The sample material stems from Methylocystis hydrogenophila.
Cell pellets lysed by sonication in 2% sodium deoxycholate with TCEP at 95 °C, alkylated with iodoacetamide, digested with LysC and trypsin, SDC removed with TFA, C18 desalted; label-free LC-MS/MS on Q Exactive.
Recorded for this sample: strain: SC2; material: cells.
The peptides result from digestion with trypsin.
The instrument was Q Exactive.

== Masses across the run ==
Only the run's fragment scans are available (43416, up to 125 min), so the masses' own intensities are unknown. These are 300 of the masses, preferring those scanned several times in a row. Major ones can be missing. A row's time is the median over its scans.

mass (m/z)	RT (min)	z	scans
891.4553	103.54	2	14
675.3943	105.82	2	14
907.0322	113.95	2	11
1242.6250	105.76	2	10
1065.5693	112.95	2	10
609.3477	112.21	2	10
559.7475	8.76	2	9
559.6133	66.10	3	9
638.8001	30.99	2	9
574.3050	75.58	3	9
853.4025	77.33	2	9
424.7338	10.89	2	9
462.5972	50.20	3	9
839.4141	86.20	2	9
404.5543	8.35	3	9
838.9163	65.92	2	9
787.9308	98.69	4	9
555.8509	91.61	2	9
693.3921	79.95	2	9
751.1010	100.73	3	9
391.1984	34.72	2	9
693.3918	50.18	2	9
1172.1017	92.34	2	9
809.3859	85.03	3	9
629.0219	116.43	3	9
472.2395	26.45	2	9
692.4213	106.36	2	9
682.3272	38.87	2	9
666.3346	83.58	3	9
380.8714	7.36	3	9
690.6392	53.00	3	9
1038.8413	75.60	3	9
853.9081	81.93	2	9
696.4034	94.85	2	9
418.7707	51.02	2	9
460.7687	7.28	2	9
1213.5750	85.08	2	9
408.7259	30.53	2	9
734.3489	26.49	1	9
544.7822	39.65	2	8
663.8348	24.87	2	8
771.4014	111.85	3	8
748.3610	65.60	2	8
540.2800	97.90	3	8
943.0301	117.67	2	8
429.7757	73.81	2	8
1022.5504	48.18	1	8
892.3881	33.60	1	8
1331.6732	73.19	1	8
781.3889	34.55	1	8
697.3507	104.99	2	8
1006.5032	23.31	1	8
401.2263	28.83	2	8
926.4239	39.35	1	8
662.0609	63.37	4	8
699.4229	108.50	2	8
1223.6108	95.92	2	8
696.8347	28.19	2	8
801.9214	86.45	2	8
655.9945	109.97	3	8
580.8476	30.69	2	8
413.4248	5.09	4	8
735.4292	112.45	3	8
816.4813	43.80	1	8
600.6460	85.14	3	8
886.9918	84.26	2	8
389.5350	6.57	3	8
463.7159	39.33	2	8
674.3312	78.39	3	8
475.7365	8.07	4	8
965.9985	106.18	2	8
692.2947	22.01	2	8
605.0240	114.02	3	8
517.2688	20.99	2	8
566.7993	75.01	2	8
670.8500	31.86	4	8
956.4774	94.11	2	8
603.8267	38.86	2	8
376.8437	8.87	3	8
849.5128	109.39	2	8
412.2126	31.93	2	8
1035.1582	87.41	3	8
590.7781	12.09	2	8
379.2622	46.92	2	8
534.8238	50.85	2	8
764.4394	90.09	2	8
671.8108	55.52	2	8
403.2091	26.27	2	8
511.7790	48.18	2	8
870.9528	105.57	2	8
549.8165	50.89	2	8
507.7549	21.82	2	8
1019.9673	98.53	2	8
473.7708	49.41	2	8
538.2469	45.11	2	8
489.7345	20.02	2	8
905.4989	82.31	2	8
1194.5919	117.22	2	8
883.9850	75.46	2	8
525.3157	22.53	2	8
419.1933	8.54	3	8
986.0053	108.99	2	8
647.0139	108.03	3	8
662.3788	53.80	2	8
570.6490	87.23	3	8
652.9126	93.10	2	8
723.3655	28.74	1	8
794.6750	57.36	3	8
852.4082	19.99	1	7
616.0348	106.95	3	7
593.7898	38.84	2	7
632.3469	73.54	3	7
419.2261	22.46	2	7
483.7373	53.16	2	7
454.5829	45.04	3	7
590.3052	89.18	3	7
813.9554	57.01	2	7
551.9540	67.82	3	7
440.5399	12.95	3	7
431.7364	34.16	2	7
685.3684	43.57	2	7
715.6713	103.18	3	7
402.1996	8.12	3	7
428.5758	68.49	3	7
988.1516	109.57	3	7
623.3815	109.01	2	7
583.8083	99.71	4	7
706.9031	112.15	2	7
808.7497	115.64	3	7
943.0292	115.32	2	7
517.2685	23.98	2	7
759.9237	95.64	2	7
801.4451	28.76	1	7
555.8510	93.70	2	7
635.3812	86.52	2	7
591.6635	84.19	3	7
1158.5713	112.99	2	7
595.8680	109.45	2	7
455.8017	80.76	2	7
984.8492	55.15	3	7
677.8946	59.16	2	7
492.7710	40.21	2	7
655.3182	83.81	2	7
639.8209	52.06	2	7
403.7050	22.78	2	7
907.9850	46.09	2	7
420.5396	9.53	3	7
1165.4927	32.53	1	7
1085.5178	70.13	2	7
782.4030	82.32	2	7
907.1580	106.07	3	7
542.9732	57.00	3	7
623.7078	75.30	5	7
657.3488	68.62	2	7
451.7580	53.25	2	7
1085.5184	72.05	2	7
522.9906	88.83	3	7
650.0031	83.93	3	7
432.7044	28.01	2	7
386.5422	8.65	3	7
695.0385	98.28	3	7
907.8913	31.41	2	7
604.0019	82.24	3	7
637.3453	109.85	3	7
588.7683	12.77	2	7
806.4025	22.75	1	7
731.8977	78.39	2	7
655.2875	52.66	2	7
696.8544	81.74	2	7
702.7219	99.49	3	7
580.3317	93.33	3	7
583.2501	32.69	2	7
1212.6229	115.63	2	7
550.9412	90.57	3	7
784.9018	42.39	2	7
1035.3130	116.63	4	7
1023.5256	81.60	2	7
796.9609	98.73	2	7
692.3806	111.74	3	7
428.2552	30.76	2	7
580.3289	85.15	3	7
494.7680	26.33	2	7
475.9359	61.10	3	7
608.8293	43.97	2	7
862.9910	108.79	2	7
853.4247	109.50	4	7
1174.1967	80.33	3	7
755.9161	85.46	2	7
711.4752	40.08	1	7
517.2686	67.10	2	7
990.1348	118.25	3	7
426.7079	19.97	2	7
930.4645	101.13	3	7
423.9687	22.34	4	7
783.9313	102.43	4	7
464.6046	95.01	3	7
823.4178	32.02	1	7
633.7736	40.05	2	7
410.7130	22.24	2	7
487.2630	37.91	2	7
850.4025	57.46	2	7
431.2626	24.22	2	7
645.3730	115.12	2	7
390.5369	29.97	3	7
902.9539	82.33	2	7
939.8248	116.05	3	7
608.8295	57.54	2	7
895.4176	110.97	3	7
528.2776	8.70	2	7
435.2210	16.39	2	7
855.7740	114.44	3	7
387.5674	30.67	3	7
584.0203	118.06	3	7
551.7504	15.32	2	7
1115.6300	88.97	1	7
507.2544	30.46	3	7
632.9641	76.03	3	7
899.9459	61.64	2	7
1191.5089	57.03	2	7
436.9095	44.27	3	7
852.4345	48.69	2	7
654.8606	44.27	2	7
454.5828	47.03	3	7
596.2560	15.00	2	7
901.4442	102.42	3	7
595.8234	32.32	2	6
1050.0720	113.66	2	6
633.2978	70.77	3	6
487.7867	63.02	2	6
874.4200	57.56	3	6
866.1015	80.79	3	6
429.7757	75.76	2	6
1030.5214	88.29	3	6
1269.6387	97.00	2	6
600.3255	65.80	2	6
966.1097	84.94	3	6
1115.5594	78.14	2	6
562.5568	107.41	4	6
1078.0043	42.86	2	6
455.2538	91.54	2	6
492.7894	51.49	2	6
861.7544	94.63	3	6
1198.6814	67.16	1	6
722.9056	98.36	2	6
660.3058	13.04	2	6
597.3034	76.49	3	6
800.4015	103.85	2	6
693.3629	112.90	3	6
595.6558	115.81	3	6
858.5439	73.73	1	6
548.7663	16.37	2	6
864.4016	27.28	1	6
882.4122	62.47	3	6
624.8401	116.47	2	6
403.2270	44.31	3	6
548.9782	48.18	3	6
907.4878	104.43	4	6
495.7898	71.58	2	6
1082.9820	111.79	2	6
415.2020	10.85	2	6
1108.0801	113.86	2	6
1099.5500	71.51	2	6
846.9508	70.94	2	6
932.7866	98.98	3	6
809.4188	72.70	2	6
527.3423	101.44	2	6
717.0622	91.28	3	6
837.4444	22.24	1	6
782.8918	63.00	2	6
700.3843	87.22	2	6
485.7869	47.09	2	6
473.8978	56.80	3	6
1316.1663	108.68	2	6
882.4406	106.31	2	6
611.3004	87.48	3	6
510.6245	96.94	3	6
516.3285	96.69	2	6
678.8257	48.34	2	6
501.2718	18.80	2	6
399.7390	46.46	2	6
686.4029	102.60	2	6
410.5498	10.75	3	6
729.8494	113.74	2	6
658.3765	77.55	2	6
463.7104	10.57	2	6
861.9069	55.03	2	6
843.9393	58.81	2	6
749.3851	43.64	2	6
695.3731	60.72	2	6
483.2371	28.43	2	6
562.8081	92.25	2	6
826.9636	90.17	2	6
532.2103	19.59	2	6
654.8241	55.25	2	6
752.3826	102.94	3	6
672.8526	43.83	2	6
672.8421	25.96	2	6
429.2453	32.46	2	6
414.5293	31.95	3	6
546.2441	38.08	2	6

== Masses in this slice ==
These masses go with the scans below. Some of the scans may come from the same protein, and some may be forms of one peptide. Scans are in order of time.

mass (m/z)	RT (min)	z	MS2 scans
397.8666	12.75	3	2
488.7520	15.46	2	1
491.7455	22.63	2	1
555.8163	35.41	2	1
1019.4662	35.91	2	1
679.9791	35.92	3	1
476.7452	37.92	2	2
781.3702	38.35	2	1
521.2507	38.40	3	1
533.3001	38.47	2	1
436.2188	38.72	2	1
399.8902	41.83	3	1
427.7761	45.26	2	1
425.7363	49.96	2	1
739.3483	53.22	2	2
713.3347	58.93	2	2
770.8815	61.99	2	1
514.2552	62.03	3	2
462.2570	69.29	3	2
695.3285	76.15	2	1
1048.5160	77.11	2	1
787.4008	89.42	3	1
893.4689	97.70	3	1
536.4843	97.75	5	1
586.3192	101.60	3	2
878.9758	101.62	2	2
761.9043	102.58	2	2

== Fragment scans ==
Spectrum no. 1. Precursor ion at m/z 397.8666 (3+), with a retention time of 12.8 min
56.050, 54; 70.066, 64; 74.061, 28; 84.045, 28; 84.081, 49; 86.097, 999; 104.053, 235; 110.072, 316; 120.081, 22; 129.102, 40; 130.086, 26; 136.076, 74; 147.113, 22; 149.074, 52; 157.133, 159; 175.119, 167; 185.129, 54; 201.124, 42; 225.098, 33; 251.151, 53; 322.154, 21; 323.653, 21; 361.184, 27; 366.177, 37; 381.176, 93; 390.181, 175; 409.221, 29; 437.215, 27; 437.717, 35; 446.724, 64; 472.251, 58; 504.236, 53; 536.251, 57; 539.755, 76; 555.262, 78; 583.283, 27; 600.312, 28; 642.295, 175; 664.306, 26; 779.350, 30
Matched peaks:
- y1 +R, 175.12
- y3 +AD, 361.18
- y5 +GH, 555.26
- y6 +S, 642.30
- y7 +H, 779.35
- y7++, 390.18
- y8++ +L, 446.72
- y9++ +D, 504.24
- y10++ +A, 539.76
- b2 +LA, 185.13
- y7-H2O++, 381.18
- y8-H2O++, 437.72
- a2, 157.13
- int. HS, 225.10
- int. LH, 251.15
- int. DLH, 366.18
- int. ADLH, 437.22
- immonium L/I, 86.10
- immonium H, 110.07
Top hit: LADLHSGHADR
Match probability: 99%
Competing matches: none close

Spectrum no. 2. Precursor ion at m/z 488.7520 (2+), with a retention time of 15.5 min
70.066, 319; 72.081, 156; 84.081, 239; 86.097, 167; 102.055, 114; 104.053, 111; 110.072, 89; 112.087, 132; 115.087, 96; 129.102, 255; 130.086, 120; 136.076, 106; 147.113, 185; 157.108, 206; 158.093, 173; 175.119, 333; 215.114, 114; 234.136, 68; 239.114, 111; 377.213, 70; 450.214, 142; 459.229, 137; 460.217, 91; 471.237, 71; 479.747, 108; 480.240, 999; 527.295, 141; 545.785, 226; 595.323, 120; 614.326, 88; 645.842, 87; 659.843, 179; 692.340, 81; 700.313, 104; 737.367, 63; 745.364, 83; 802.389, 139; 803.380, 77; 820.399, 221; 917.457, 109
Matched peaks:
- y1 +R, 175.12
- y4 +SMG, 450.21
- y6 +LE, 692.34
- y7 +Q, 820.40
- b4, 527.30
- b5 +S, 614.33
- b6 +M, 745.36
- b7 +G, 802.39
- y1-H2O, 157.11
- y1-NH3, 158.09
- y2-NH3, 215.11
- y7-NH3, 803.38
- prec-H2O++, 479.75
- prec-NH3++, 480.24
- immonium L/I, 86.10
- immonium E, 102.06
- immonium M, 104.05
- immonium R-NH3, 112.09
Top hit: RQLESMGR
Match probability: 99%
Competing matches: none close

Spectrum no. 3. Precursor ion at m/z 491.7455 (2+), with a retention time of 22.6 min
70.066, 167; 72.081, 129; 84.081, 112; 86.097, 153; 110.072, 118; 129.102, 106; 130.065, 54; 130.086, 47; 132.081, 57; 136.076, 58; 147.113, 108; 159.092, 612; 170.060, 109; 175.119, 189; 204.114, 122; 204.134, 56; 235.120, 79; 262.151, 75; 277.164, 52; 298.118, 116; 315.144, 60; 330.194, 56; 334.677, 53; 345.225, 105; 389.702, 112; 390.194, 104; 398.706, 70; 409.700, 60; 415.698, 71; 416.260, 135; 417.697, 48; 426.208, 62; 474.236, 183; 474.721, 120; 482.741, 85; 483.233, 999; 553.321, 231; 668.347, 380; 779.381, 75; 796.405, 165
Matched peaks:
- y1 +R, 175.12
- y3 +GL, 345.23
- y4 +A, 416.26
- y5 +H, 553.32
- y5++, 277.16
- y6 +D, 668.35
- y6++, 334.68
- y7 +Q, 796.41
- y7++, 398.71
- b2 +WQ, 315.14
- y7-NH3, 779.38
- y7-H2O++, 389.70
- y7-NH3++, 390.19
- b2-NH3, 298.12
- prec-H2O++, 482.74
- prec-NH3++, 483.23
- immonium L/I, 86.10
- immonium H, 110.07
- immonium W, 159.09
Top hit: WQDHAGLR
Match probability: 99%
Competing matches: none close

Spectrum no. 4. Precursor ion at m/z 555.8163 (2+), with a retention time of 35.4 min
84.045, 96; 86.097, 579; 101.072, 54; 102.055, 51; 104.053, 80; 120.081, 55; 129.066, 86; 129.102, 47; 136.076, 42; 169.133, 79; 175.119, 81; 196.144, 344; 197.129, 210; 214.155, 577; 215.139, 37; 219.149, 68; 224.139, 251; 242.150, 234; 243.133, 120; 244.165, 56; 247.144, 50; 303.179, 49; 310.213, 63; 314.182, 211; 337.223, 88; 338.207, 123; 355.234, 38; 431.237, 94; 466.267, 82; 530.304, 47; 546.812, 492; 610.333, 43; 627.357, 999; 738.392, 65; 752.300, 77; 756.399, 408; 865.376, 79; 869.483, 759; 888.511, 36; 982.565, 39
Matched peaks:
- y1 +R, 175.12
- y2 +Q, 303.18
- y3 +Q, 431.24
- y4 +V, 530.30
- y5 +P, 627.36
- y5++, 314.18
- y6 +E, 756.40
- y7 +I, 869.48
- y8 +I, 982.57
- b2 +QI, 242.15
- b3 +I, 355.23
- y5-NH3, 610.33
- y6-H2O, 738.39
- b2-H2O, 224.14
- b3-H2O, 337.22
- b3-NH3, 338.21
- b4-H2O, 466.27
- a1, 101.07
- a2, 214.16
- prec-H2O++, 546.81
- int. PV-CO, 169.13
- int. PV, 197.13
- int. IE-CO, 215.14
- int. IE, 243.13
- immonium E-H2O, 84.05
- immonium L/I, 86.10
- immonium E, 102.06
Top hit: QIIEPVQQR
Match probability: 99%
Competing matches: none close

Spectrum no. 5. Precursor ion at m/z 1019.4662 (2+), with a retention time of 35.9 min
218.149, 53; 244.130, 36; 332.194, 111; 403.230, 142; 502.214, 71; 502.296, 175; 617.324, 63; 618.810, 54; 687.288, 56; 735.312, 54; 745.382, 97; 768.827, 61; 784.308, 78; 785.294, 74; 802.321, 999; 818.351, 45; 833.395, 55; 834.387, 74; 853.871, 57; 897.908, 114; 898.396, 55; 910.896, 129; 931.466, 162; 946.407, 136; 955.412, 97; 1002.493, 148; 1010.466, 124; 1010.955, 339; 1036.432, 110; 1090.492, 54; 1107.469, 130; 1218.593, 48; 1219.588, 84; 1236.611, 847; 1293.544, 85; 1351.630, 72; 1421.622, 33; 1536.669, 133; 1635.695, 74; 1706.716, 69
Matched peaks:
- y2 +AK, 218.15
- y3 +N, 332.19
- y4 +A, 403.23
- y5 +V, 502.30
- y6 +D, 617.32
- y7 +Q, 745.38
- y8 +W, 931.47
- y9 +A, 1002.49
- y11 +PH, 1236.61
- y11++, 618.81
- y12 +D, 1351.63
- y15++ +EGQ, 833.40
- y16++ +E, 897.91
- y17++ +D, 955.41
- b2 +KD, 244.13
- b4 +EE, 502.21
- b6 +GQ, 687.29
- b7 +D, 802.32
- b9 +PH, 1036.43
- b10 +A, 1107.47
- b11 +W, 1293.54
- b12 +Q, 1421.62
- b13++ +D, 768.83
- b14 +V, 1635.70
- b14++, 818.35
- b15 +A, 1706.72
- b15++, 853.87
- b16++ +N, 910.90
- b17++ +A, 946.41
- y11-H2O, 1218.59
- y11-NH3, 1219.59
- b7-H2O, 784.31
- b7-NH3, 785.29
- prec-H2O++, 1010.47
- prec-NH3++, 1010.96
Top hit: KDEEGQDPHAWQDVANAK
Match probability: 99%
Competing matches: none close

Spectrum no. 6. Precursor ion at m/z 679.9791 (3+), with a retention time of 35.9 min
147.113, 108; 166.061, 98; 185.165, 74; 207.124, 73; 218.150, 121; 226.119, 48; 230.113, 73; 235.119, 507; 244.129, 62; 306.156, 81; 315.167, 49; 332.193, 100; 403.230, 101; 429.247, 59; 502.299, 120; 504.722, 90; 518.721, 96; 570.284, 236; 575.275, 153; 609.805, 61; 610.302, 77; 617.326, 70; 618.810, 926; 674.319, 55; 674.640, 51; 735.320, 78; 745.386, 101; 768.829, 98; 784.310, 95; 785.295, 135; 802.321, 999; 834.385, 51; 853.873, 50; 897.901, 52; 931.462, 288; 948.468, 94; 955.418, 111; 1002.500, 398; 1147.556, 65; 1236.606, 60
Same neutral mass as scan 5, at another charge and at about the same time. Recurring here: scan 5's y6, y7, y8, y9, y11, y11++, y16++ and y17++.
Matched peaks:
- y1 +K, 147.11
- y2 +A, 218.15
- y3 +N, 332.19
- y4 +A, 403.23
- y5 +V, 502.30
- y6 +D, 617.33
- y7 +Q, 745.39
- y8 +W, 931.46
- y9 +A, 1002.50
- y10++ +H, 570.28
- y11 +P, 1236.61
- y11++, 618.81
- y16++, 897.90
- y17++ +D, 955.42
- b2 +KD, 244.13
- b7, 802.32
- b9++ +PH, 518.72
- b15++, 853.87
- y3-NH3, 315.17
- y11-H2O++, 609.81
- y11-NH3++, 610.30
- b2-H2O, 226.12
- b7-H2O, 784.31
- b7-NH3, 785.30
- int. PH-CO, 207.12
- int. PH, 235.12
- int. PHA, 306.16
- int. PHAWQD, 735.32
Top hit: KDEEGQDPHAWQDVANAK
Match probability: 99%
Competing matches: none close

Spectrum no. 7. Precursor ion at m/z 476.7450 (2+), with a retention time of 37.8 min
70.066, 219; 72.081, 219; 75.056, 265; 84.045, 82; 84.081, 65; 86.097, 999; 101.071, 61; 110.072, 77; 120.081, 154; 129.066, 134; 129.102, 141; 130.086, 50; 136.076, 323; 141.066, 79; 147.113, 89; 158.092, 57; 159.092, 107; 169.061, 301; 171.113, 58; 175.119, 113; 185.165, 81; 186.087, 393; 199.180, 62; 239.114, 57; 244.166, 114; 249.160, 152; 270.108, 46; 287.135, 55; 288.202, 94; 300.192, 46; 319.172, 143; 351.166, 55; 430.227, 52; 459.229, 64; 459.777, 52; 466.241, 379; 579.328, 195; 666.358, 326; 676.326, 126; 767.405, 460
Matched peaks:
- y1 +R, 175.12
- y3 +SG, 319.17
- y4 +F, 466.24
- y5 +L, 579.33
- y6 +S, 666.36
- y7 +T, 767.41
- b2 +GQ, 186.09
- b3 +T, 287.14
- b2-NH3, 169.06
- b3-NH3, 270.11
- a2, 158.09
- int. QTSL, 430.23
- immonium Q-NH3, 84.05
- immonium L/I, 86.10
- immonium Q, 101.07
- immonium F, 120.08
Top hit: GQTSLFSGR
Match probability: 99%
Competing matches: none close

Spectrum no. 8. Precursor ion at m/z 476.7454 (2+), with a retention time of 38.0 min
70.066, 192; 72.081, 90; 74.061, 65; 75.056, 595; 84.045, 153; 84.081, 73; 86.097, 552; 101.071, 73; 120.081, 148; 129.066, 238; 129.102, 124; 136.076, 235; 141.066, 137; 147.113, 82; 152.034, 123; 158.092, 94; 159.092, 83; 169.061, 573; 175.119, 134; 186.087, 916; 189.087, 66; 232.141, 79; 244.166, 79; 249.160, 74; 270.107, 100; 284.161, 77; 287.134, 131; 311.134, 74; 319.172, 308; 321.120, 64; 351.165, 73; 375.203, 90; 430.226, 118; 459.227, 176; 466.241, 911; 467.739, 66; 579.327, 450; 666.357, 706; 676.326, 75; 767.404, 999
Same precursor as scan 7 and at about the same time. The peaks in common include that scan's b2, b3, y1, y3, y4, y5, y6 and y7.
Matched peaks:
- y1 +R, 175.12
- y2 +G, 232.14
- y3 +S, 319.17
- y4 +F, 466.24
- y5 +L, 579.33
- y6 +S, 666.36
- y7 +T, 767.40
- b2 +GQ, 186.09
- b3 +T, 287.13
- y7-H2O++, 375.20
- b2-NH3, 169.06
- b3-NH3, 270.11
- a2, 158.09
- prec-H2O++, 467.74
- int. TS, 189.09
- immonium T, 74.06
- immonium Q-NH3, 84.05
- immonium L/I, 86.10
- immonium Q, 101.07
- immonium F, 120.08
Top hit: GQTSLFSGR
Match probability: 99%
Competing matches: none close

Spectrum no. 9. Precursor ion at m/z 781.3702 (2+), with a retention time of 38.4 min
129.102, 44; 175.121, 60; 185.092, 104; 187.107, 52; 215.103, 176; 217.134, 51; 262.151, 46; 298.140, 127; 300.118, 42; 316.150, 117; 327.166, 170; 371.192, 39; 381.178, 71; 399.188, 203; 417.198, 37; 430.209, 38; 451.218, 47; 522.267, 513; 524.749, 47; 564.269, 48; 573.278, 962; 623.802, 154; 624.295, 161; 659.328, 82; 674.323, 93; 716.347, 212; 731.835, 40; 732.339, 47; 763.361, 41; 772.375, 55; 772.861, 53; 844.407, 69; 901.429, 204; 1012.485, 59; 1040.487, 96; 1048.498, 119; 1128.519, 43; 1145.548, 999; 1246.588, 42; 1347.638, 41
Matched peaks:
- y1 +R, 175.12
- y2 +S, 262.15
- y4 +PY, 522.27
- y5 +H, 659.33
- y6 +G, 716.35
- y7 +Q, 844.41
- y8 +G, 901.43
- y8++, 451.22
- y9 +F, 1048.50
- y9++, 524.75
- y10 +P, 1145.55
- y10++, 573.28
- y11 +T, 1246.59
- y11++, 623.80
- y12 +T, 1347.64
- y12++, 674.32
- y13++ +D, 731.84
- b2 +VD, 215.10
- b3 +T, 316.15
- b4 +T, 417.20
- b10, 1040.49
- y10-NH3, 1128.52
- y10-H2O++, 564.27
- b3-H2O, 298.14
- b4-H2O, 399.19
- a2, 187.11
- a10, 1012.49
- prec-H2O++, 772.38
- prec-NH3++, 772.86
- int. PFGQ, 430.21
- y13++ iso1, 732.34
Top hit: VDTTPFGQGHPYSR
Match probability: 99%
Competing matches: none close

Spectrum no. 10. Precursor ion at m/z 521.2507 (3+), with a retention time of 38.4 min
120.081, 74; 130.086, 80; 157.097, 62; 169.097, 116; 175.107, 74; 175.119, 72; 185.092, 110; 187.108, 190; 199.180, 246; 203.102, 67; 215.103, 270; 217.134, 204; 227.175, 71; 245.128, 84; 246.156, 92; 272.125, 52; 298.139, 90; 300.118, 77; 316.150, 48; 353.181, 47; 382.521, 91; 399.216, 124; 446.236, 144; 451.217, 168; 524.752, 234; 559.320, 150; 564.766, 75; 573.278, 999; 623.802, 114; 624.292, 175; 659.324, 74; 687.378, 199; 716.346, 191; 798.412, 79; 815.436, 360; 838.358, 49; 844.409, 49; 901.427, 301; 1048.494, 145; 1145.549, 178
The same neutral mass as scan 9, in a different charge state and at about the same time. The peaks in common include scan 9's y7, y8, y8++, y9, y9++, y10, y10++ and y11++.
Matched peaks:
- y1 +R, 175.12
- y5, 659.32
- y6 +G, 716.35
- y7 +Q, 844.41
- y8 +G, 901.43
- y8++, 451.22
- y9 +F, 1048.49
- y9++, 524.75
- y10 +P, 1145.55
- y10++, 573.28
- y11++ +T, 623.80
- b2 +VD, 215.10
- b3 +T, 316.15
- y10-NH3++, 564.77
- b3-H2O, 298.14
- a2, 187.11
- int. TT-CO, 175.11
- int. TT-H2O, 185.09
- int. TT, 203.10
- int. PF-CO, 217.13
- int. PF, 245.13
- int. PFGQGH, 624.29
- immonium F, 120.08
Top hit: VDTTPFGQGHPYSR
Match probability: 99%
Competing matches: none close
Apparently also in the isolation window: IIQQIAEAR, charge 2, m/z 521.31; its peaks: b2 227.18, y2 246.16, y4 446.24, y5 559.32, y6 687.38, y7 815.44

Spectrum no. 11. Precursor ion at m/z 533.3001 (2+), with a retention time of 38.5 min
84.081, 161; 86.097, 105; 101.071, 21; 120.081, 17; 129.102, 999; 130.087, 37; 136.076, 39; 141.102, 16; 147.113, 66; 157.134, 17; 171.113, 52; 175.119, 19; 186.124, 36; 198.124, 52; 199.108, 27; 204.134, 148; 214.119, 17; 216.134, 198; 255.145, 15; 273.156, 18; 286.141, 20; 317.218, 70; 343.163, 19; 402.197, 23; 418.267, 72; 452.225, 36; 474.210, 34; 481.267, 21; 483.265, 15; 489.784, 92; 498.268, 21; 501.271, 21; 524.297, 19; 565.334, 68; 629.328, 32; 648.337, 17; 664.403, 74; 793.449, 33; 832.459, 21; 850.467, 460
Matched peaks:
- y1 +K, 147.11
- y2 +G, 204.13
- y3 +L, 317.22
- y4 +T, 418.27
- y5 +F, 565.33
- y6 +V, 664.40
- y7 +E, 793.45
- y8 +G, 850.47
- y9++ +K, 489.78
- b2 +SK, 216.13
- b3 +G, 273.16
- b4 +E, 402.20
- b5 +V, 501.27
- b6 +F, 648.34
- y1-H2O, 129.10
- y1-NH3, 130.09
- y2-H2O, 186.12
- y8-H2O, 832.46
- y9-NH3++, 481.27
- b2-H2O, 198.12
- b2-NH3, 199.11
- b3-H2O, 255.15
- prec-H2O++, 524.30
- int. LG, 171.11
- int. GEV, 286.14
- immonium K-NH3, 84.08
- immonium L/I, 86.10
- immonium F, 120.08
Top hit: SKGEVFTLGK
Match probability: 99%
Competing matches: none close

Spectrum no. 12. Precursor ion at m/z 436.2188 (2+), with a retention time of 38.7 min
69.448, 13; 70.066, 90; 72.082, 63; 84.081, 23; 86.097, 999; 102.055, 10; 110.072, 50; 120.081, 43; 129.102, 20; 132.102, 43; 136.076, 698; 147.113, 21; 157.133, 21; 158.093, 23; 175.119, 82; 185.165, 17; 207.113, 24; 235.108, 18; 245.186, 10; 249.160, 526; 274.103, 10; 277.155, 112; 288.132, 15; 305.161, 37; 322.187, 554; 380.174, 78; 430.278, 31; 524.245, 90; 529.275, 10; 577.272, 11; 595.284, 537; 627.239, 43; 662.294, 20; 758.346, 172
Matched peaks:
- y1 +R, 175.12
- y2 +F, 322.19
- y4 +SD, 524.25
- y5 +A, 595.28
- y6 +Y, 758.35
- b2 +LY, 277.16
- y1-NH3, 158.09
- y2-NH3, 305.16
- y5-H2O, 577.27
- a2, 249.16
- int. YA-CO, 207.11
- int. YA, 235.11
- int. ASD, 274.10
- immonium L/I, 86.10
- immonium F, 120.08
- immonium Y, 136.08
Top hit: LYASDFR
Match probability: 99%
Competing matches: none close

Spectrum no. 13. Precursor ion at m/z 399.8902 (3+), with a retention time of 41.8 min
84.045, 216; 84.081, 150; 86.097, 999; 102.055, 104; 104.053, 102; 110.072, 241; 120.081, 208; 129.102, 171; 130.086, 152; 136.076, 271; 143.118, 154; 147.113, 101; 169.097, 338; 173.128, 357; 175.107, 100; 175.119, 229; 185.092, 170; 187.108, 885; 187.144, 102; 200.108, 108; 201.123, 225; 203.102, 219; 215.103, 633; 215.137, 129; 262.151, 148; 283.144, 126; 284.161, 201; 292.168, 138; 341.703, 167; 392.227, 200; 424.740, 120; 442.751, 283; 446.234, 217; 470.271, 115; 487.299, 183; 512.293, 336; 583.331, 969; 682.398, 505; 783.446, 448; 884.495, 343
Matched peaks:
- y1 +R, 175.12
- y2 +S, 262.15
- y3++ +H, 200.11
- y4 +L, 512.29
- y5 +A, 583.33
- y5++, 292.17
- y6 +V, 682.40
- y6++, 341.70
- y7 +T, 783.45
- y7++, 392.23
- y8 +T, 884.50
- y8++, 442.75
- b2 +VD, 215.10
- a2, 187.11
- int. VT-CO, 173.13
- int. TT-CO, 175.11
- int. TT-H2O, 185.09
- int. VT, 201.12
- int. TT, 203.10
- immonium L/I, 86.10
- immonium H, 110.07
Top hit: VDVTTVALHSR
Match probability: 99%
Competing matches: none close

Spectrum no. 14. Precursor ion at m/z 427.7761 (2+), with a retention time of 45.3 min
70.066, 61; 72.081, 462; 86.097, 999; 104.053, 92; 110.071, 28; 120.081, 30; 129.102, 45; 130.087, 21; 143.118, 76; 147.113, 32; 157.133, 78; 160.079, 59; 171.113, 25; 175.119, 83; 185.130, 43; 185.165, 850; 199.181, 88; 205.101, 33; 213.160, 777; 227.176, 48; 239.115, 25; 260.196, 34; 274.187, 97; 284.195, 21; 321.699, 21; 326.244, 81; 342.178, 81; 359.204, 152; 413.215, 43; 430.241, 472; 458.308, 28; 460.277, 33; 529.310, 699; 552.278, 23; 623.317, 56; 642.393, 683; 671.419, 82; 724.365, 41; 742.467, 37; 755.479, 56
Matched peaks:
- y1 +R, 175.12
- y3 +PS, 359.20
- y4 +A, 430.24
- y5 +V, 529.31
- y6 +I, 642.39
- y6++, 321.70
- y7 +L, 755.48
- b2 +VL, 213.16
- b3 +I, 326.24
- y3-NH3, 342.18
- y4-NH3, 413.22
- a2, 185.17
- int. VA-CO, 143.12
- int. VA, 171.11
- int. LI-CO, 199.18
- int. LI, 227.18
- int. IVA, 284.20
- immonium P, 70.07
- immonium V, 72.08
- immonium L/I, 86.10
Top hit: VLIVAPSR
Match probability: 99%
Competing matches: none close

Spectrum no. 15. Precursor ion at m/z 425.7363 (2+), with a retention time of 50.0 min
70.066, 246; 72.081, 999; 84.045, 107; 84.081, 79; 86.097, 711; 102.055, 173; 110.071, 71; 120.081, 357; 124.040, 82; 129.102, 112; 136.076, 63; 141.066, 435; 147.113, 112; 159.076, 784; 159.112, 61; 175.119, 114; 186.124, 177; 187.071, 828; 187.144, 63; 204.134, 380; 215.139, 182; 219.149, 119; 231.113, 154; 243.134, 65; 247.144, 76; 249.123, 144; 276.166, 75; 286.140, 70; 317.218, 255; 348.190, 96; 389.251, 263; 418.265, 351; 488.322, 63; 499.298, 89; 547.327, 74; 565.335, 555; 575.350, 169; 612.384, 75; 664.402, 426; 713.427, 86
Against scan 11, this peptide measures about 215.13 Da lighter. The peaks in common include that scan's y1, y2, y3, y4, y5 and y6. Moved by the same mass: that scan's b4 to 187.07 (b2 here), b5 to 286.14 (b3 here).
Matched peaks:
- y1 +K, 147.11
- y2 +G, 204.13
- y3 +L, 317.22
- y4 +T, 418.27
- y5 +F, 565.34
- y6 +V, 664.40
- b2 +GE, 187.07
- b3 +V, 286.14
- y1-H2O, 129.10
- y2-H2O, 186.12
- y5-H2O, 547.33
- a2, 159.08
- int. TL-CO, 187.14
- int. TL, 215.14
- int. VF-CO, 219.15
- int. FT-H2O, 231.11
- int. VF, 247.14
- int. FT, 249.12
- int. VFT, 348.19
- immonium V, 72.08
- immonium E-H2O, 84.05
- immonium K-NH3, 84.08
- immonium L/I, 86.10
- immonium E, 102.06
- immonium F, 120.08
Top hit: GEVFTLGK
Match probability: 99%
Competing matches: none close

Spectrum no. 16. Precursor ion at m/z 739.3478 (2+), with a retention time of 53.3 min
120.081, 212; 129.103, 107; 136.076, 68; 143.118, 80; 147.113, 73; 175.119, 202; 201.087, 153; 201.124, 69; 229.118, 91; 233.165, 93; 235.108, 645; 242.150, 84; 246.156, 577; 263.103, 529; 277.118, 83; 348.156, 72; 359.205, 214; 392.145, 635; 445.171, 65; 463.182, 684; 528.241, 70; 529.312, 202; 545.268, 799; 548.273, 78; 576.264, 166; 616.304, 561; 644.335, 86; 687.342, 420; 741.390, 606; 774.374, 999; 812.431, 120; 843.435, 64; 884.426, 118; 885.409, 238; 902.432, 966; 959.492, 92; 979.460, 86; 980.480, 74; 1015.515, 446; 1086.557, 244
Matched peaks:
- y1 +R, 175.12
- y2 +A, 246.16
- y7, 687.34
- y8 +S, 774.37
- y9 +Q, 902.43
- y10 +L, 1015.52
- y11 +A, 1086.56
- b2 +DF, 263.10
- b3 +E, 392.15
- b4 +A, 463.18
- b5 +L, 576.26
- y9-H2O, 884.43
- y9-NH3, 885.41
- b4-H2O, 445.17
- a2, 235.11
- a5, 548.27
- int. EA, 201.09
- int. LQ, 242.15
- int. FE, 277.12
- int. FEA, 348.16
- immonium F, 120.08
Top hit: DFEALQSSAPADAR
Match probability: 98%
Competing matches: none close

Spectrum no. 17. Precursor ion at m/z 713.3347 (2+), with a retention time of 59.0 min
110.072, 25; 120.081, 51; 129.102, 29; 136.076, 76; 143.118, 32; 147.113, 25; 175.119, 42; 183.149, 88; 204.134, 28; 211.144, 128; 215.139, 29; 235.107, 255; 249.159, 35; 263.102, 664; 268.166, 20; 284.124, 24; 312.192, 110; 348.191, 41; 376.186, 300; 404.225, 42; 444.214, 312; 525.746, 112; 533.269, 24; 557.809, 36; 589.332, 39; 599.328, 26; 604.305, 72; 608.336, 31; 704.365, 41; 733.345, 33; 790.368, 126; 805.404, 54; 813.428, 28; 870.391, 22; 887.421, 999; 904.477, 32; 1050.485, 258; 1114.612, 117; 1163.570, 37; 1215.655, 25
Matched peaks:
- y1 +R, 175.12
- y4 +ASA, 404.23
- y5 +E, 533.27
- y6 +A, 604.31
- y7 +E, 733.35
- y8 +G, 790.37
- y9 +P, 887.42
- y9++, 444.21
- y10 +Y, 1050.49
- y10++, 525.75
- y11 +I, 1163.57
- b2 +DF, 263.10
- b3 +I, 376.19
- y9-NH3, 870.39
- a2, 235.11
- a3, 348.19
- int. PGE, 284.12
- immonium F, 120.08
- immonium Y, 136.08
Top hit: DFIYPGEAEASAR
Match probability: 99%
Competing matches: none close

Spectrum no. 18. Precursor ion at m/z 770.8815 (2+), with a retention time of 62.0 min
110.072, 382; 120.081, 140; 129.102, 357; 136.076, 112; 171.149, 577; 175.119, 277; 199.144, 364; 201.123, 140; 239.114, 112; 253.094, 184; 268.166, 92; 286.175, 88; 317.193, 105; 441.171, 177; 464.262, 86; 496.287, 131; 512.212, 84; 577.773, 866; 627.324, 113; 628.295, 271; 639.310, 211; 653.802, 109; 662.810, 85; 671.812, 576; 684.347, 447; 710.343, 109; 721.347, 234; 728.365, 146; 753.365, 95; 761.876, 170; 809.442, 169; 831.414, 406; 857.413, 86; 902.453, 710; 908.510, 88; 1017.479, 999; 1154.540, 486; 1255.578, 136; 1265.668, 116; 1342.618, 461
Matched peaks:
- y1 +R, 175.12
- y3 +AA, 317.19
- y4 +F, 464.26
- y5 +Y, 627.32
- y6 +G, 684.35
- y7 +F, 831.41
- y8 +A, 902.45
- y9 +D, 1017.48
- y10 +H, 1154.54
- y10++, 577.77
- y11 +T, 1255.58
- y11++, 628.30
- y12 +S, 1342.62
- y12++, 671.81
- y13++ +V, 721.35
- b2 +VV, 199.14
- b3 +S, 286.18
- b6 +THD, 639.31
- b7 +A, 710.34
- b8 +F, 857.41
- y12-H2O++, 662.81
- b3-H2O, 268.17
- a2, 171.15
- prec-H2O++, 761.88
- int. TH, 239.11
- int. HD, 253.09
- int. STHD, 441.17
- immonium H, 110.07
- immonium F, 120.08
- immonium Y, 136.08
Top hit: VVSTHDAFGYFAAR
Match probability: 99%
Competing matches: none close

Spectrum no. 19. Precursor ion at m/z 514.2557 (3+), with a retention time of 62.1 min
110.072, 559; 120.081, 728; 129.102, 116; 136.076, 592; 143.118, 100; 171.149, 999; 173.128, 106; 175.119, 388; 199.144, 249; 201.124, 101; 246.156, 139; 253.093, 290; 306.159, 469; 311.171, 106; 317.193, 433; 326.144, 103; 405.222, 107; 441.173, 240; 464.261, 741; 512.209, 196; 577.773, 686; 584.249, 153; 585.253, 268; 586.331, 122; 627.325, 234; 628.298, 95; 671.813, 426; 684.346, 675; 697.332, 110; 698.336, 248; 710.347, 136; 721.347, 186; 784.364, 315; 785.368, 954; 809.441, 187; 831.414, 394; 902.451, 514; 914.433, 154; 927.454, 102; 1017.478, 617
The same neutral mass as scan 18, at another charge and at about the same time. Shared peaks include scan 18's y6, y7, y8, y9, y10++, y11++, y12++ and y13++.
Matched peaks:
- y1 +R, 175.12
- y2 +A, 246.16
- y3 +A, 317.19
- y4 +F, 464.26
- y5 +Y, 627.33
- y6 +G, 684.35
- y7 +F, 831.41
- y8 +A, 902.45
- y9 +D, 1017.48
- y10++ +H, 577.77
- y11++ +T, 628.30
- y12++ +S, 671.81
- y13++ +V, 721.35
- b2 +VV, 199.14
- b7, 710.35
- b9 +FG, 914.43
- a2, 171.15
- int. HD, 253.09
- int. STH, 326.14
- int. STHD, 441.17
- immonium H, 110.07
- immonium F, 120.08
- immonium Y, 136.08
Top hit: VVSTHDAFGYFAAR
Match probability: 99%
Competing matches: none close

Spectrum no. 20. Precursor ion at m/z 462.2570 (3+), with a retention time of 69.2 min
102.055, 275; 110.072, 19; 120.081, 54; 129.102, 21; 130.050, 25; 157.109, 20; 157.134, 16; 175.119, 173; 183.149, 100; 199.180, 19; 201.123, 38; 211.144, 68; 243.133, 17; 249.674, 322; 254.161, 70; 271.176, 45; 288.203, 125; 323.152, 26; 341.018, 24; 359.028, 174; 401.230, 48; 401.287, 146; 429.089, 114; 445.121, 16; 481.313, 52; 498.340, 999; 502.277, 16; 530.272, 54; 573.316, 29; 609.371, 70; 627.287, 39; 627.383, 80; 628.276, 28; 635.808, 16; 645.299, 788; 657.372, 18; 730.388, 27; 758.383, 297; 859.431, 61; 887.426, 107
Matched peaks: nothing assigned
Top hit: no reliable match

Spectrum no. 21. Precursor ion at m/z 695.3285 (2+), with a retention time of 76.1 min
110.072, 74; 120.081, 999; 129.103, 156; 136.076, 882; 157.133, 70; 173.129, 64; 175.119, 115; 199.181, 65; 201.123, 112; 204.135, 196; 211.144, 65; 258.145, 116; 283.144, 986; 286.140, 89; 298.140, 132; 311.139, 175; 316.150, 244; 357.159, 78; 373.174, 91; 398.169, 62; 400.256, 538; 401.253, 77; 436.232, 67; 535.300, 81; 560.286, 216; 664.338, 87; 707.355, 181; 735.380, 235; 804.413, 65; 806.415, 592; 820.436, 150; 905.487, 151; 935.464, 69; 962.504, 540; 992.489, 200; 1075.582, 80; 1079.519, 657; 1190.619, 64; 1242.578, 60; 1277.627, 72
Matched peaks:
- y2 +GK, 204.14
- y4 +PV, 400.26
- y5 +C[+57.0215], 560.29
- y6 +F, 707.36
- y7 +L, 820.44
- y8 +D, 935.46
- y9 +G, 992.49
- y10 +S, 1079.52
- y11 +Y, 1242.58
- b2 +FY, 311.14
- b3 +S, 398.17
- y1-H2O, 129.10
- a2, 283.14
- int. GDL, 286.14
- int. C[+57.0215]PV, 357.16
- int. SGDL, 373.17
- immonium F, 120.08
- immonium Y, 136.08
Top hit: FYSGDLFC[+57.0215]PVGK
Match probability: 99%
Competing matches: none close

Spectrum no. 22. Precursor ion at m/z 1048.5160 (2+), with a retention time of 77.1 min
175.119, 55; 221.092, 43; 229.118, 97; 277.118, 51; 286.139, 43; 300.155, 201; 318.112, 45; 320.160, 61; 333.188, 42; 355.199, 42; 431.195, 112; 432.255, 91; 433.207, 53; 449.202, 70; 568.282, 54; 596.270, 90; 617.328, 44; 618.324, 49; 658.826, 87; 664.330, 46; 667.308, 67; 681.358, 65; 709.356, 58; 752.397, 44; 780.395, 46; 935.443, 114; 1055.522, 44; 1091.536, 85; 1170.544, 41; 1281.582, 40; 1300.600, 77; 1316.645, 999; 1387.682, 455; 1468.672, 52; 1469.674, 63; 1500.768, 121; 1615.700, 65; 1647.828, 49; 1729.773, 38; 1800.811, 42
Matched peaks:
- y1 +R, 175.12
- y3 +SA, 333.19
- y4 +V, 432.26
- y6 +AD, 618.32
- y9 +STE, 935.44
- y11 +GV, 1091.54
- y13 +PQ, 1316.65
- y13++, 658.83
- y14 +A, 1387.68
- y15 +I, 1500.77
- y16 +F, 1647.83
- b2 +YG, 221.09
- b3 +V, 320.16
- b4 +E, 449.20
- b5 +F, 596.27
- b6 +I, 709.36
- b7 +A, 780.40
- b4-H2O, 431.20
- a6, 681.36
- a7, 752.40
- int. VE, 229.12
- int. EF, 277.12
- int. GVE, 286.14
- int. GVEF, 433.21
Top hit: YGVEFIAPQGVSTEADVSAR
Match probability: 99%
Competing matches: none close

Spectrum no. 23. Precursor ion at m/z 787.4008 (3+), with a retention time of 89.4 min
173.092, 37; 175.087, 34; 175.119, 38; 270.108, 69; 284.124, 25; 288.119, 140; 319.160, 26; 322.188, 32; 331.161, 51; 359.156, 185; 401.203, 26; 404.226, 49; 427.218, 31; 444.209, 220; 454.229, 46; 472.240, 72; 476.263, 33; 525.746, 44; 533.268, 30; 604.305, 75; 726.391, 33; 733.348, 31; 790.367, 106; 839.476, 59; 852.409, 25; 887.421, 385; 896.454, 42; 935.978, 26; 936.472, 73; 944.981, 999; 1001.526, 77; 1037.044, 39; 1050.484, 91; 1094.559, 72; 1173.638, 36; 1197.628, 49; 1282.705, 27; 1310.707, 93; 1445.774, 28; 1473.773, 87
Against scan 17, the neutral mass is about 934.53 Da heavier. The peaks in common include scan 17's y4, y5, y6, y7, y8, y9, y10 and y10++. Moved by the same mass: scan 17's b2 to 1197.63 (b11 here), b3 to 1310.71 (b12 here).
Matched peaks:
- y1 +R, 175.12
- y4 +ASA, 404.23
- y5 +E, 533.27
- y6 +A, 604.31
- y7 +E, 733.35
- y8 +G, 790.37
- y9 +P, 887.42
- y10 +Y, 1050.48
- y10++, 525.75
- y16++, 896.45
- y17++ +P, 944.98
- y18++ +L, 1001.53
- y19++ +A, 1037.04
- y20++ +D, 1094.56
- b2 +AT, 173.09
- b3 +D, 288.12
- b4 +A, 359.16
- b5 +L, 472.24
- b11, 1197.63
- b12 +I, 1310.71
- b13 +Y, 1473.77
- y17-H2O++, 935.98
- y17-NH3++, 936.47
- b3-H2O, 270.11
- b5-H2O, 454.23
- a4, 331.16
- a13, 1445.77
- int. PGE, 284.12
- int. TDAL, 401.20
- int. PPLRDF, 726.39
Top hit: ATDALPPLRDFIYPGEAEASAR
Match probability: 99%
Competing matches: none close

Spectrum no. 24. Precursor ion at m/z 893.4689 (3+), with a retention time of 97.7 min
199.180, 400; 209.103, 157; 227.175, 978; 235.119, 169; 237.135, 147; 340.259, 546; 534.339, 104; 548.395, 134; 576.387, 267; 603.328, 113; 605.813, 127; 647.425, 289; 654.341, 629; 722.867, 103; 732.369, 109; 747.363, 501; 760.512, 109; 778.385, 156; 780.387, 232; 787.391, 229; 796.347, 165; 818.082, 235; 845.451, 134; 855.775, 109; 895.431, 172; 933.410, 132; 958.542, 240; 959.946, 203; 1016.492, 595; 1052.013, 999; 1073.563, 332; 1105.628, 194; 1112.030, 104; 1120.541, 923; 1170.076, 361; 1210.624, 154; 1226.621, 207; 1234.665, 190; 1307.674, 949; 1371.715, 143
Matched peaks:
- y4, 603.33
- y5 +E, 732.37
- y6 +L, 845.45
- y7 +L, 958.54
- y8 +D, 1073.56
- y9 +H, 1210.62
- y9++, 605.81
- y10 +P, 1307.67
- y10++, 654.34
- y11++ +H, 722.87
- y12++ +E, 787.39
- y14++ +TD, 895.43
- y15++ +E, 959.95
- y16++ +L, 1016.49
- y17++ +A, 1052.01
- y18++ +H, 1120.54
- y19++ +V, 1170.08
- y19+++, 780.39
- y20++ +I, 1226.62
- y20+++, 818.08
- y21+++ +L, 855.78
- b2 +IL, 227.18
- b3 +I, 340.26
- b5 +VH, 576.39
- b6 +A, 647.43
- b7 +L, 760.51
- b10 +ETD, 1105.63
- b11 +E, 1234.67
- b12 +H, 1371.72
- y12-H2O++, 778.39
- y18-NH3++, 1112.03
- a2, 199.18
- a5, 548.40
- int. HA, 209.10
- int. HP, 235.12
- int. VH, 237.14
Top hit: ILIVHALETDEHPHDLLEEIWR
Match probability: 99%
Competing matches: none close

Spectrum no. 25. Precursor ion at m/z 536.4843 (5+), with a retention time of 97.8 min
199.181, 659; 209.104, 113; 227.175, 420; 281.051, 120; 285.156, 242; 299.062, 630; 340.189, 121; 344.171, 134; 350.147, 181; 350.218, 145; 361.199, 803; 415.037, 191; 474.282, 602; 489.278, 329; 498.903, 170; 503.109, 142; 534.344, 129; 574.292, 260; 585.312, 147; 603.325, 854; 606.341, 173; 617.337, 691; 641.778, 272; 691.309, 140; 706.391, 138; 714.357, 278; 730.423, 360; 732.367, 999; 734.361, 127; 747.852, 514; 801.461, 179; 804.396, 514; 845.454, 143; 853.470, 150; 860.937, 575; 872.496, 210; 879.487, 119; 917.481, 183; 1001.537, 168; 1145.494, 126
The same neutral mass as scan 24, in a different charge state and at about the same time. Recurring here: scan 24's b2, y4, y5 and y6.
Matched peaks:
- y2 +WR, 361.20
- y3 +I, 474.28
- y4 +E, 603.33
- y5 +E, 732.37
- y6 +L, 845.45
- b2 +IL, 227.18
- b15++, 860.94
- b15+++, 574.29
- b16++ +L, 917.48
- y2-NH3, 344.17
- y4-H2O, 585.31
- y5-H2O, 714.36
- a2, 199.18
- int. HA, 209.10
- int. PHD, 350.15
- int. IVH, 350.22
Top hit: ILIVHALETDEHPHDLLEEIWR
Match probability: 90%
Competing matches: none close
Apparently also in the isolation window: NAVLPIEAAIQSNLR, charge 3, m/z 536.97; its peaks: b3 285.16, y4 489.28, y5 617.34, y6 730.42, y7 801.46, y8 872.50, y9 1001.54

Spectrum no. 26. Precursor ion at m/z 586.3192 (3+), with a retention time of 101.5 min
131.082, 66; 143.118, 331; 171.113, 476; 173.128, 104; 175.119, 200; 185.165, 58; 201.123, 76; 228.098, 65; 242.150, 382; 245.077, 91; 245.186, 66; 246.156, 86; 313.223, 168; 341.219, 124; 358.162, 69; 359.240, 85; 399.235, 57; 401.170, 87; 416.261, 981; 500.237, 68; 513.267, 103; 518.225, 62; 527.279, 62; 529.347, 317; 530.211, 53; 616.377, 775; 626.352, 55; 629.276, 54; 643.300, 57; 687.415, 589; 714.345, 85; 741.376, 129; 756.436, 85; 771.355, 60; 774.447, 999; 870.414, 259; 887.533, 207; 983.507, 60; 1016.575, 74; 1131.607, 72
Matched peaks:
- y1 +R, 175.12
- y2 +A, 246.16
- y3 +L, 359.24
- y4 +G, 416.26
- y5 +L, 529.35
- y6 +S, 616.38
- y7 +A, 687.42
- y8 +S, 774.45
- y9 +L, 887.53
- y10 +E, 1016.58
- y11 +D, 1131.61
- b2 +VA, 171.11
- b3 +A, 242.15
- b4 +V, 341.22
- b6 +GD, 513.27
- b7 +L, 626.35
- b8 +D, 741.38
- b9 +E, 870.41
- b10 +L, 983.51
- y4-NH3, 399.24
- y8-H2O, 756.44
- a2, 143.12
- a4, 313.22
- int. LS-CO, 173.13
- int. LS, 201.12
- int. DE, 245.08
- int. LDE, 358.16
- int. GDLD, 401.17
Top hit: VAAVGDLDELSASLGLAR
Match probability: 95%
Competing matches: none close

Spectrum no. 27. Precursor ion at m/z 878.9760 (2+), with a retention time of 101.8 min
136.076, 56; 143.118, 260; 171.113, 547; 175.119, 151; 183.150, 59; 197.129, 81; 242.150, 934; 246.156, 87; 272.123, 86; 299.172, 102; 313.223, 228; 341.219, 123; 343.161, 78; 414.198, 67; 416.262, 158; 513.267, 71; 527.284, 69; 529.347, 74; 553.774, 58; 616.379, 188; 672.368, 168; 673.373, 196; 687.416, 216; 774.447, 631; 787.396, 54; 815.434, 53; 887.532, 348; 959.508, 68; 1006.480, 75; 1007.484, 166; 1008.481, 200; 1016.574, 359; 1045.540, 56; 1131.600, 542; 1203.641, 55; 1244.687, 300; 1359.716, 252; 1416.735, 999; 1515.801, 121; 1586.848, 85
Same neutral mass as scan 26, in a different charge state and at about the same time. The peaks in common include scan 26's y4, y5, y6, y7, y8, y9, y10 and y11.
Matched peaks:
- y1 +R, 175.12
- y2 +A, 246.16
- y4 +GL, 416.26
- y5 +L, 529.35
- y6 +S, 616.38
- y7 +A, 687.42
- y8 +S, 774.45
- y9 +L, 887.53
- y10 +E, 1016.57
- y11 +D, 1131.60
- y12 +L, 1244.69
- y13 +D, 1359.72
- y14 +G, 1416.74
- y15 +V, 1515.80
- y16 +A, 1586.85
- b2 +VA, 171.11
- b3 +A, 242.15
- b4 +V, 341.22
- b6 +GD, 513.27
- a2, 143.12
- a4, 313.22
- int. VGD, 272.12
- int. AAVG, 299.17
- int. AVGD, 343.16
Top hit: VAAVGDLDELSASLGLAR
Match probability: 95%
Competing matches: none close

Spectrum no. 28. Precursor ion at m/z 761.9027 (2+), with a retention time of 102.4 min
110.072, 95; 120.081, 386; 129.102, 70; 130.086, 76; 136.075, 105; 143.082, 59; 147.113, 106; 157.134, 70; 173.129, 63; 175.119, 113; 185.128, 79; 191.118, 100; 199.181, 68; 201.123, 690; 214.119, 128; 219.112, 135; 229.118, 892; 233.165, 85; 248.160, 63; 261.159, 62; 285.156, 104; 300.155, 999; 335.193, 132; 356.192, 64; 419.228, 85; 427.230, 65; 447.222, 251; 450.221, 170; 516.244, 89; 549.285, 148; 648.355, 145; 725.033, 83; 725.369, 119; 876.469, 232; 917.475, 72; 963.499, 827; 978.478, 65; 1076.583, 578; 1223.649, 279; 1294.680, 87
Matched peaks:
- y1 +K, 147.11
- y2 +T, 248.16
- y3 +S, 335.19
- y4 +D, 450.22
- y5 +V, 549.29
- y6 +V, 648.36
- y8 +ID, 876.47
- y9 +S, 963.50
- y10 +L, 1076.58
- y11 +F, 1223.65
- y12 +A, 1294.68
- b2 +DL, 229.12
- b3 +A, 300.16
- b4 +F, 447.22
- y1-H2O, 129.10
- y1-NH3, 130.09
- a2, 201.12
- a4, 419.23
- int. LA-CO, 157.13
- int. LA, 185.13
- int. AF-CO, 191.12
- int. AF, 219.11
- int. FL-CO, 233.17
- int. FL, 261.16
- immonium F, 120.08
Top hit: DLAFLSIDVVDSTK
Match probability: 99%
Competing matches: none close

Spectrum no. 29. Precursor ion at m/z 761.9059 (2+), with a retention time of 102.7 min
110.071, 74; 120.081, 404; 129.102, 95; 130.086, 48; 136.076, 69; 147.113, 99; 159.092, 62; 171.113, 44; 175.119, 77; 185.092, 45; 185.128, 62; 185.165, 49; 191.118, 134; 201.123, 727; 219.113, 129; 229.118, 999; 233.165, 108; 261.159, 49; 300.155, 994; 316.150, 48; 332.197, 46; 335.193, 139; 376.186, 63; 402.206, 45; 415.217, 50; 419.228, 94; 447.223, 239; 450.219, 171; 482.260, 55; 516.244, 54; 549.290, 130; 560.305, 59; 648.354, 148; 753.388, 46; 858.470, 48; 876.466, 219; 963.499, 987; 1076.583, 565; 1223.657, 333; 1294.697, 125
Same precursor as scan 28 and at about the same time. Recurring here: that scan's y4, y5, y6, y8, y9, y10, y11 and y12.
Matched peaks:
- y1 +K, 147.11
- y3 +ST, 335.19
- y4 +D, 450.22
- y5 +V, 549.29
- y6 +V, 648.35
- y8 +ID, 876.47
- y9 +S, 963.50
- y9++, 482.26
- y10 +L, 1076.58
- y11 +F, 1223.66
- y12 +A, 1294.70
- b2 +DL, 229.12
- b3 +A, 300.16
- b4 +F, 447.22
- b5 +L, 560.31
- y1-H2O, 129.10
- y1-NH3, 130.09
- a2, 201.12
- a4, 419.23
- prec-NH3++, 753.39
- int. LA, 185.13
- int. AF-CO, 191.12
- int. AF, 219.11
- int. FL-CO, 233.17
- int. FL, 261.16
- int. SID, 316.15
- int. LAF, 332.20
- int. SIDV, 415.22
- immonium F, 120.08
Top hit: DLAFLSIDVVDSTK
Match probability: 99%
Competing matches: none close

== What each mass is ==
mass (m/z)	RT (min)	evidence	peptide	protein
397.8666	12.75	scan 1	LADLHSGHADR	Corrinoid adenosyltransferase (A0ABX6EMK1)
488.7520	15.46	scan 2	RQLESMGR	Guanylate cyclase (A0A3G8M2D3)
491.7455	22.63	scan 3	WQDHAGLR	Class I SAM-dependent methyltransferase (A0ABX6EL80)
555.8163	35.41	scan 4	QIIEPVQQR	Guanylate cyclase (A0A3G8M2D3)
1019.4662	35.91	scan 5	KDEEGQDPHAWQDVANAK	Metal ABC transporter substrate-binding protein (A0ABX6EDC1)
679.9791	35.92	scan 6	KDEEGQDPHAWQDVANAK	Metal ABC transporter substrate-binding protein (A0ABX6EDC1)
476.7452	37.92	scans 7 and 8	GQTSLFSGR	Corrinoid adenosyltransferase (A0ABX6EMK1)
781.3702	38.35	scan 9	VDTTPFGQGHPYSR	Class I SAM-dependent methyltransferase (A0ABX6EL80)
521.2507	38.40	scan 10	VDTTPFGQGHPYSR	Class I SAM-dependent methyltransferase (A0ABX6EL80)
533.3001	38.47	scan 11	SKGEVFTLGK	Metal ABC transporter substrate-binding protein (A0ABX6EDC1)
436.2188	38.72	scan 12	LYASDFR	Molybdopterin-dependent oxidoreductase (A0ABX6EEX1)
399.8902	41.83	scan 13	VDVTTVALHSR	Molybdopterin-dependent oxidoreductase (A0ABX6EEX1)
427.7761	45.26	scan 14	VLIVAPSR	Class I SAM-dependent methyltransferase (A0ABX6EL80)
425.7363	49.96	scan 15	GEVFTLGK	Metal ABC transporter substrate-binding protein (A0ABX6EDC1)
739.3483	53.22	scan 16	DFEALQSSAPADAR	Guanylate cyclase (A0A3G8M2D3)
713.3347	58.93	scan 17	DFIYPGEAEASAR	Corrinoid adenosyltransferase (A0ABX6EMK1)
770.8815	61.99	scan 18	VVSTHDAFGYFAAR	Metal ABC transporter substrate-binding protein (A0ABX6EDC1)
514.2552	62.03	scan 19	VVSTHDAFGYFAAR	Metal ABC transporter substrate-binding protein (A0ABX6EDC1)
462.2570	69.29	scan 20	unassigned	-
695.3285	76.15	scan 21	FYSGDLFC[+57.0215]PVGK	Molybdopterin-dependent oxidoreductase (A0ABX6EEX1)
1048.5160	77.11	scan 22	YGVEFIAPQGVSTEADVSAR	Metal ABC transporter substrate-binding protein (A0ABX6EDC1)
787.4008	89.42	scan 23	ATDALPPLRDFIYPGEAEASAR	Corrinoid adenosyltransferase (A0ABX6EMK1)
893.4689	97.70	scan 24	ILIVHALETDEHPHDLLEEIWR	Class I SAM-dependent methyltransferase (A0ABX6EL80)
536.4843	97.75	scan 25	ILIVHALETDEHPHDLLEEIWR	Class I SAM-dependent methyltransferase (A0ABX6EL80)
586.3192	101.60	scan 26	VAAVGDLDELSASLGLAR	Corrinoid adenosyltransferase (A0ABX6EMK1)
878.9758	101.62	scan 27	VAAVGDLDELSASLGLAR	Corrinoid adenosyltransferase (A0ABX6EMK1)
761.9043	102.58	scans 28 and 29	DLAFLSIDVVDSTK	Guanylate cyclase (A0A3G8M2D3)

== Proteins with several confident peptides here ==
- Scans 1, 7, 8, 17, 23, 26 and 27: 5 peptides of Corrinoid adenosyltransferase (F7D13_09615, A0ABX6EMK1, Methylocystis rosea). These scans cover residues 11-19, 28-45, 95-116 and 160-170 of its 174 residues.
- Scans 2, 4, 16, 28 and 29: 4 peptides of Guanylate cyclase (EHO51_01110, A0A3G8M2D3, Methylocystis rosea). These scans cover residues 114-127, 159-180 and 302-310 of its 341 residues.
- Scans 3, 9, 10, 14, 24 and 25: 4 peptides of Class I SAM-dependent methyltransferase (F7D13_12345, A0ABX6EL80, Methylocystis rosea). These scans cover residues 35-42, 102-123, 131-138 and 145-158 of its 251 residues.
- Scans 5, 6, 11, 15, 18, 19 and 22: 5 peptides of Metal ABC transporter substrate-binding protein (F7D13_01945, A0ABX6EDC1, Methylocystis rosea). These scans cover residues 98-107, 113-130 and 183-216 of its 291 residues.
- Scans 12, 13 and 21: 3 peptides of Molybdopterin-dependent oxidoreductase (F7D13_03495, A0ABX6EEX1, Methylocystis rosea). These scans cover residues 65-71, 130-141 and 432-442 of its 924 residues.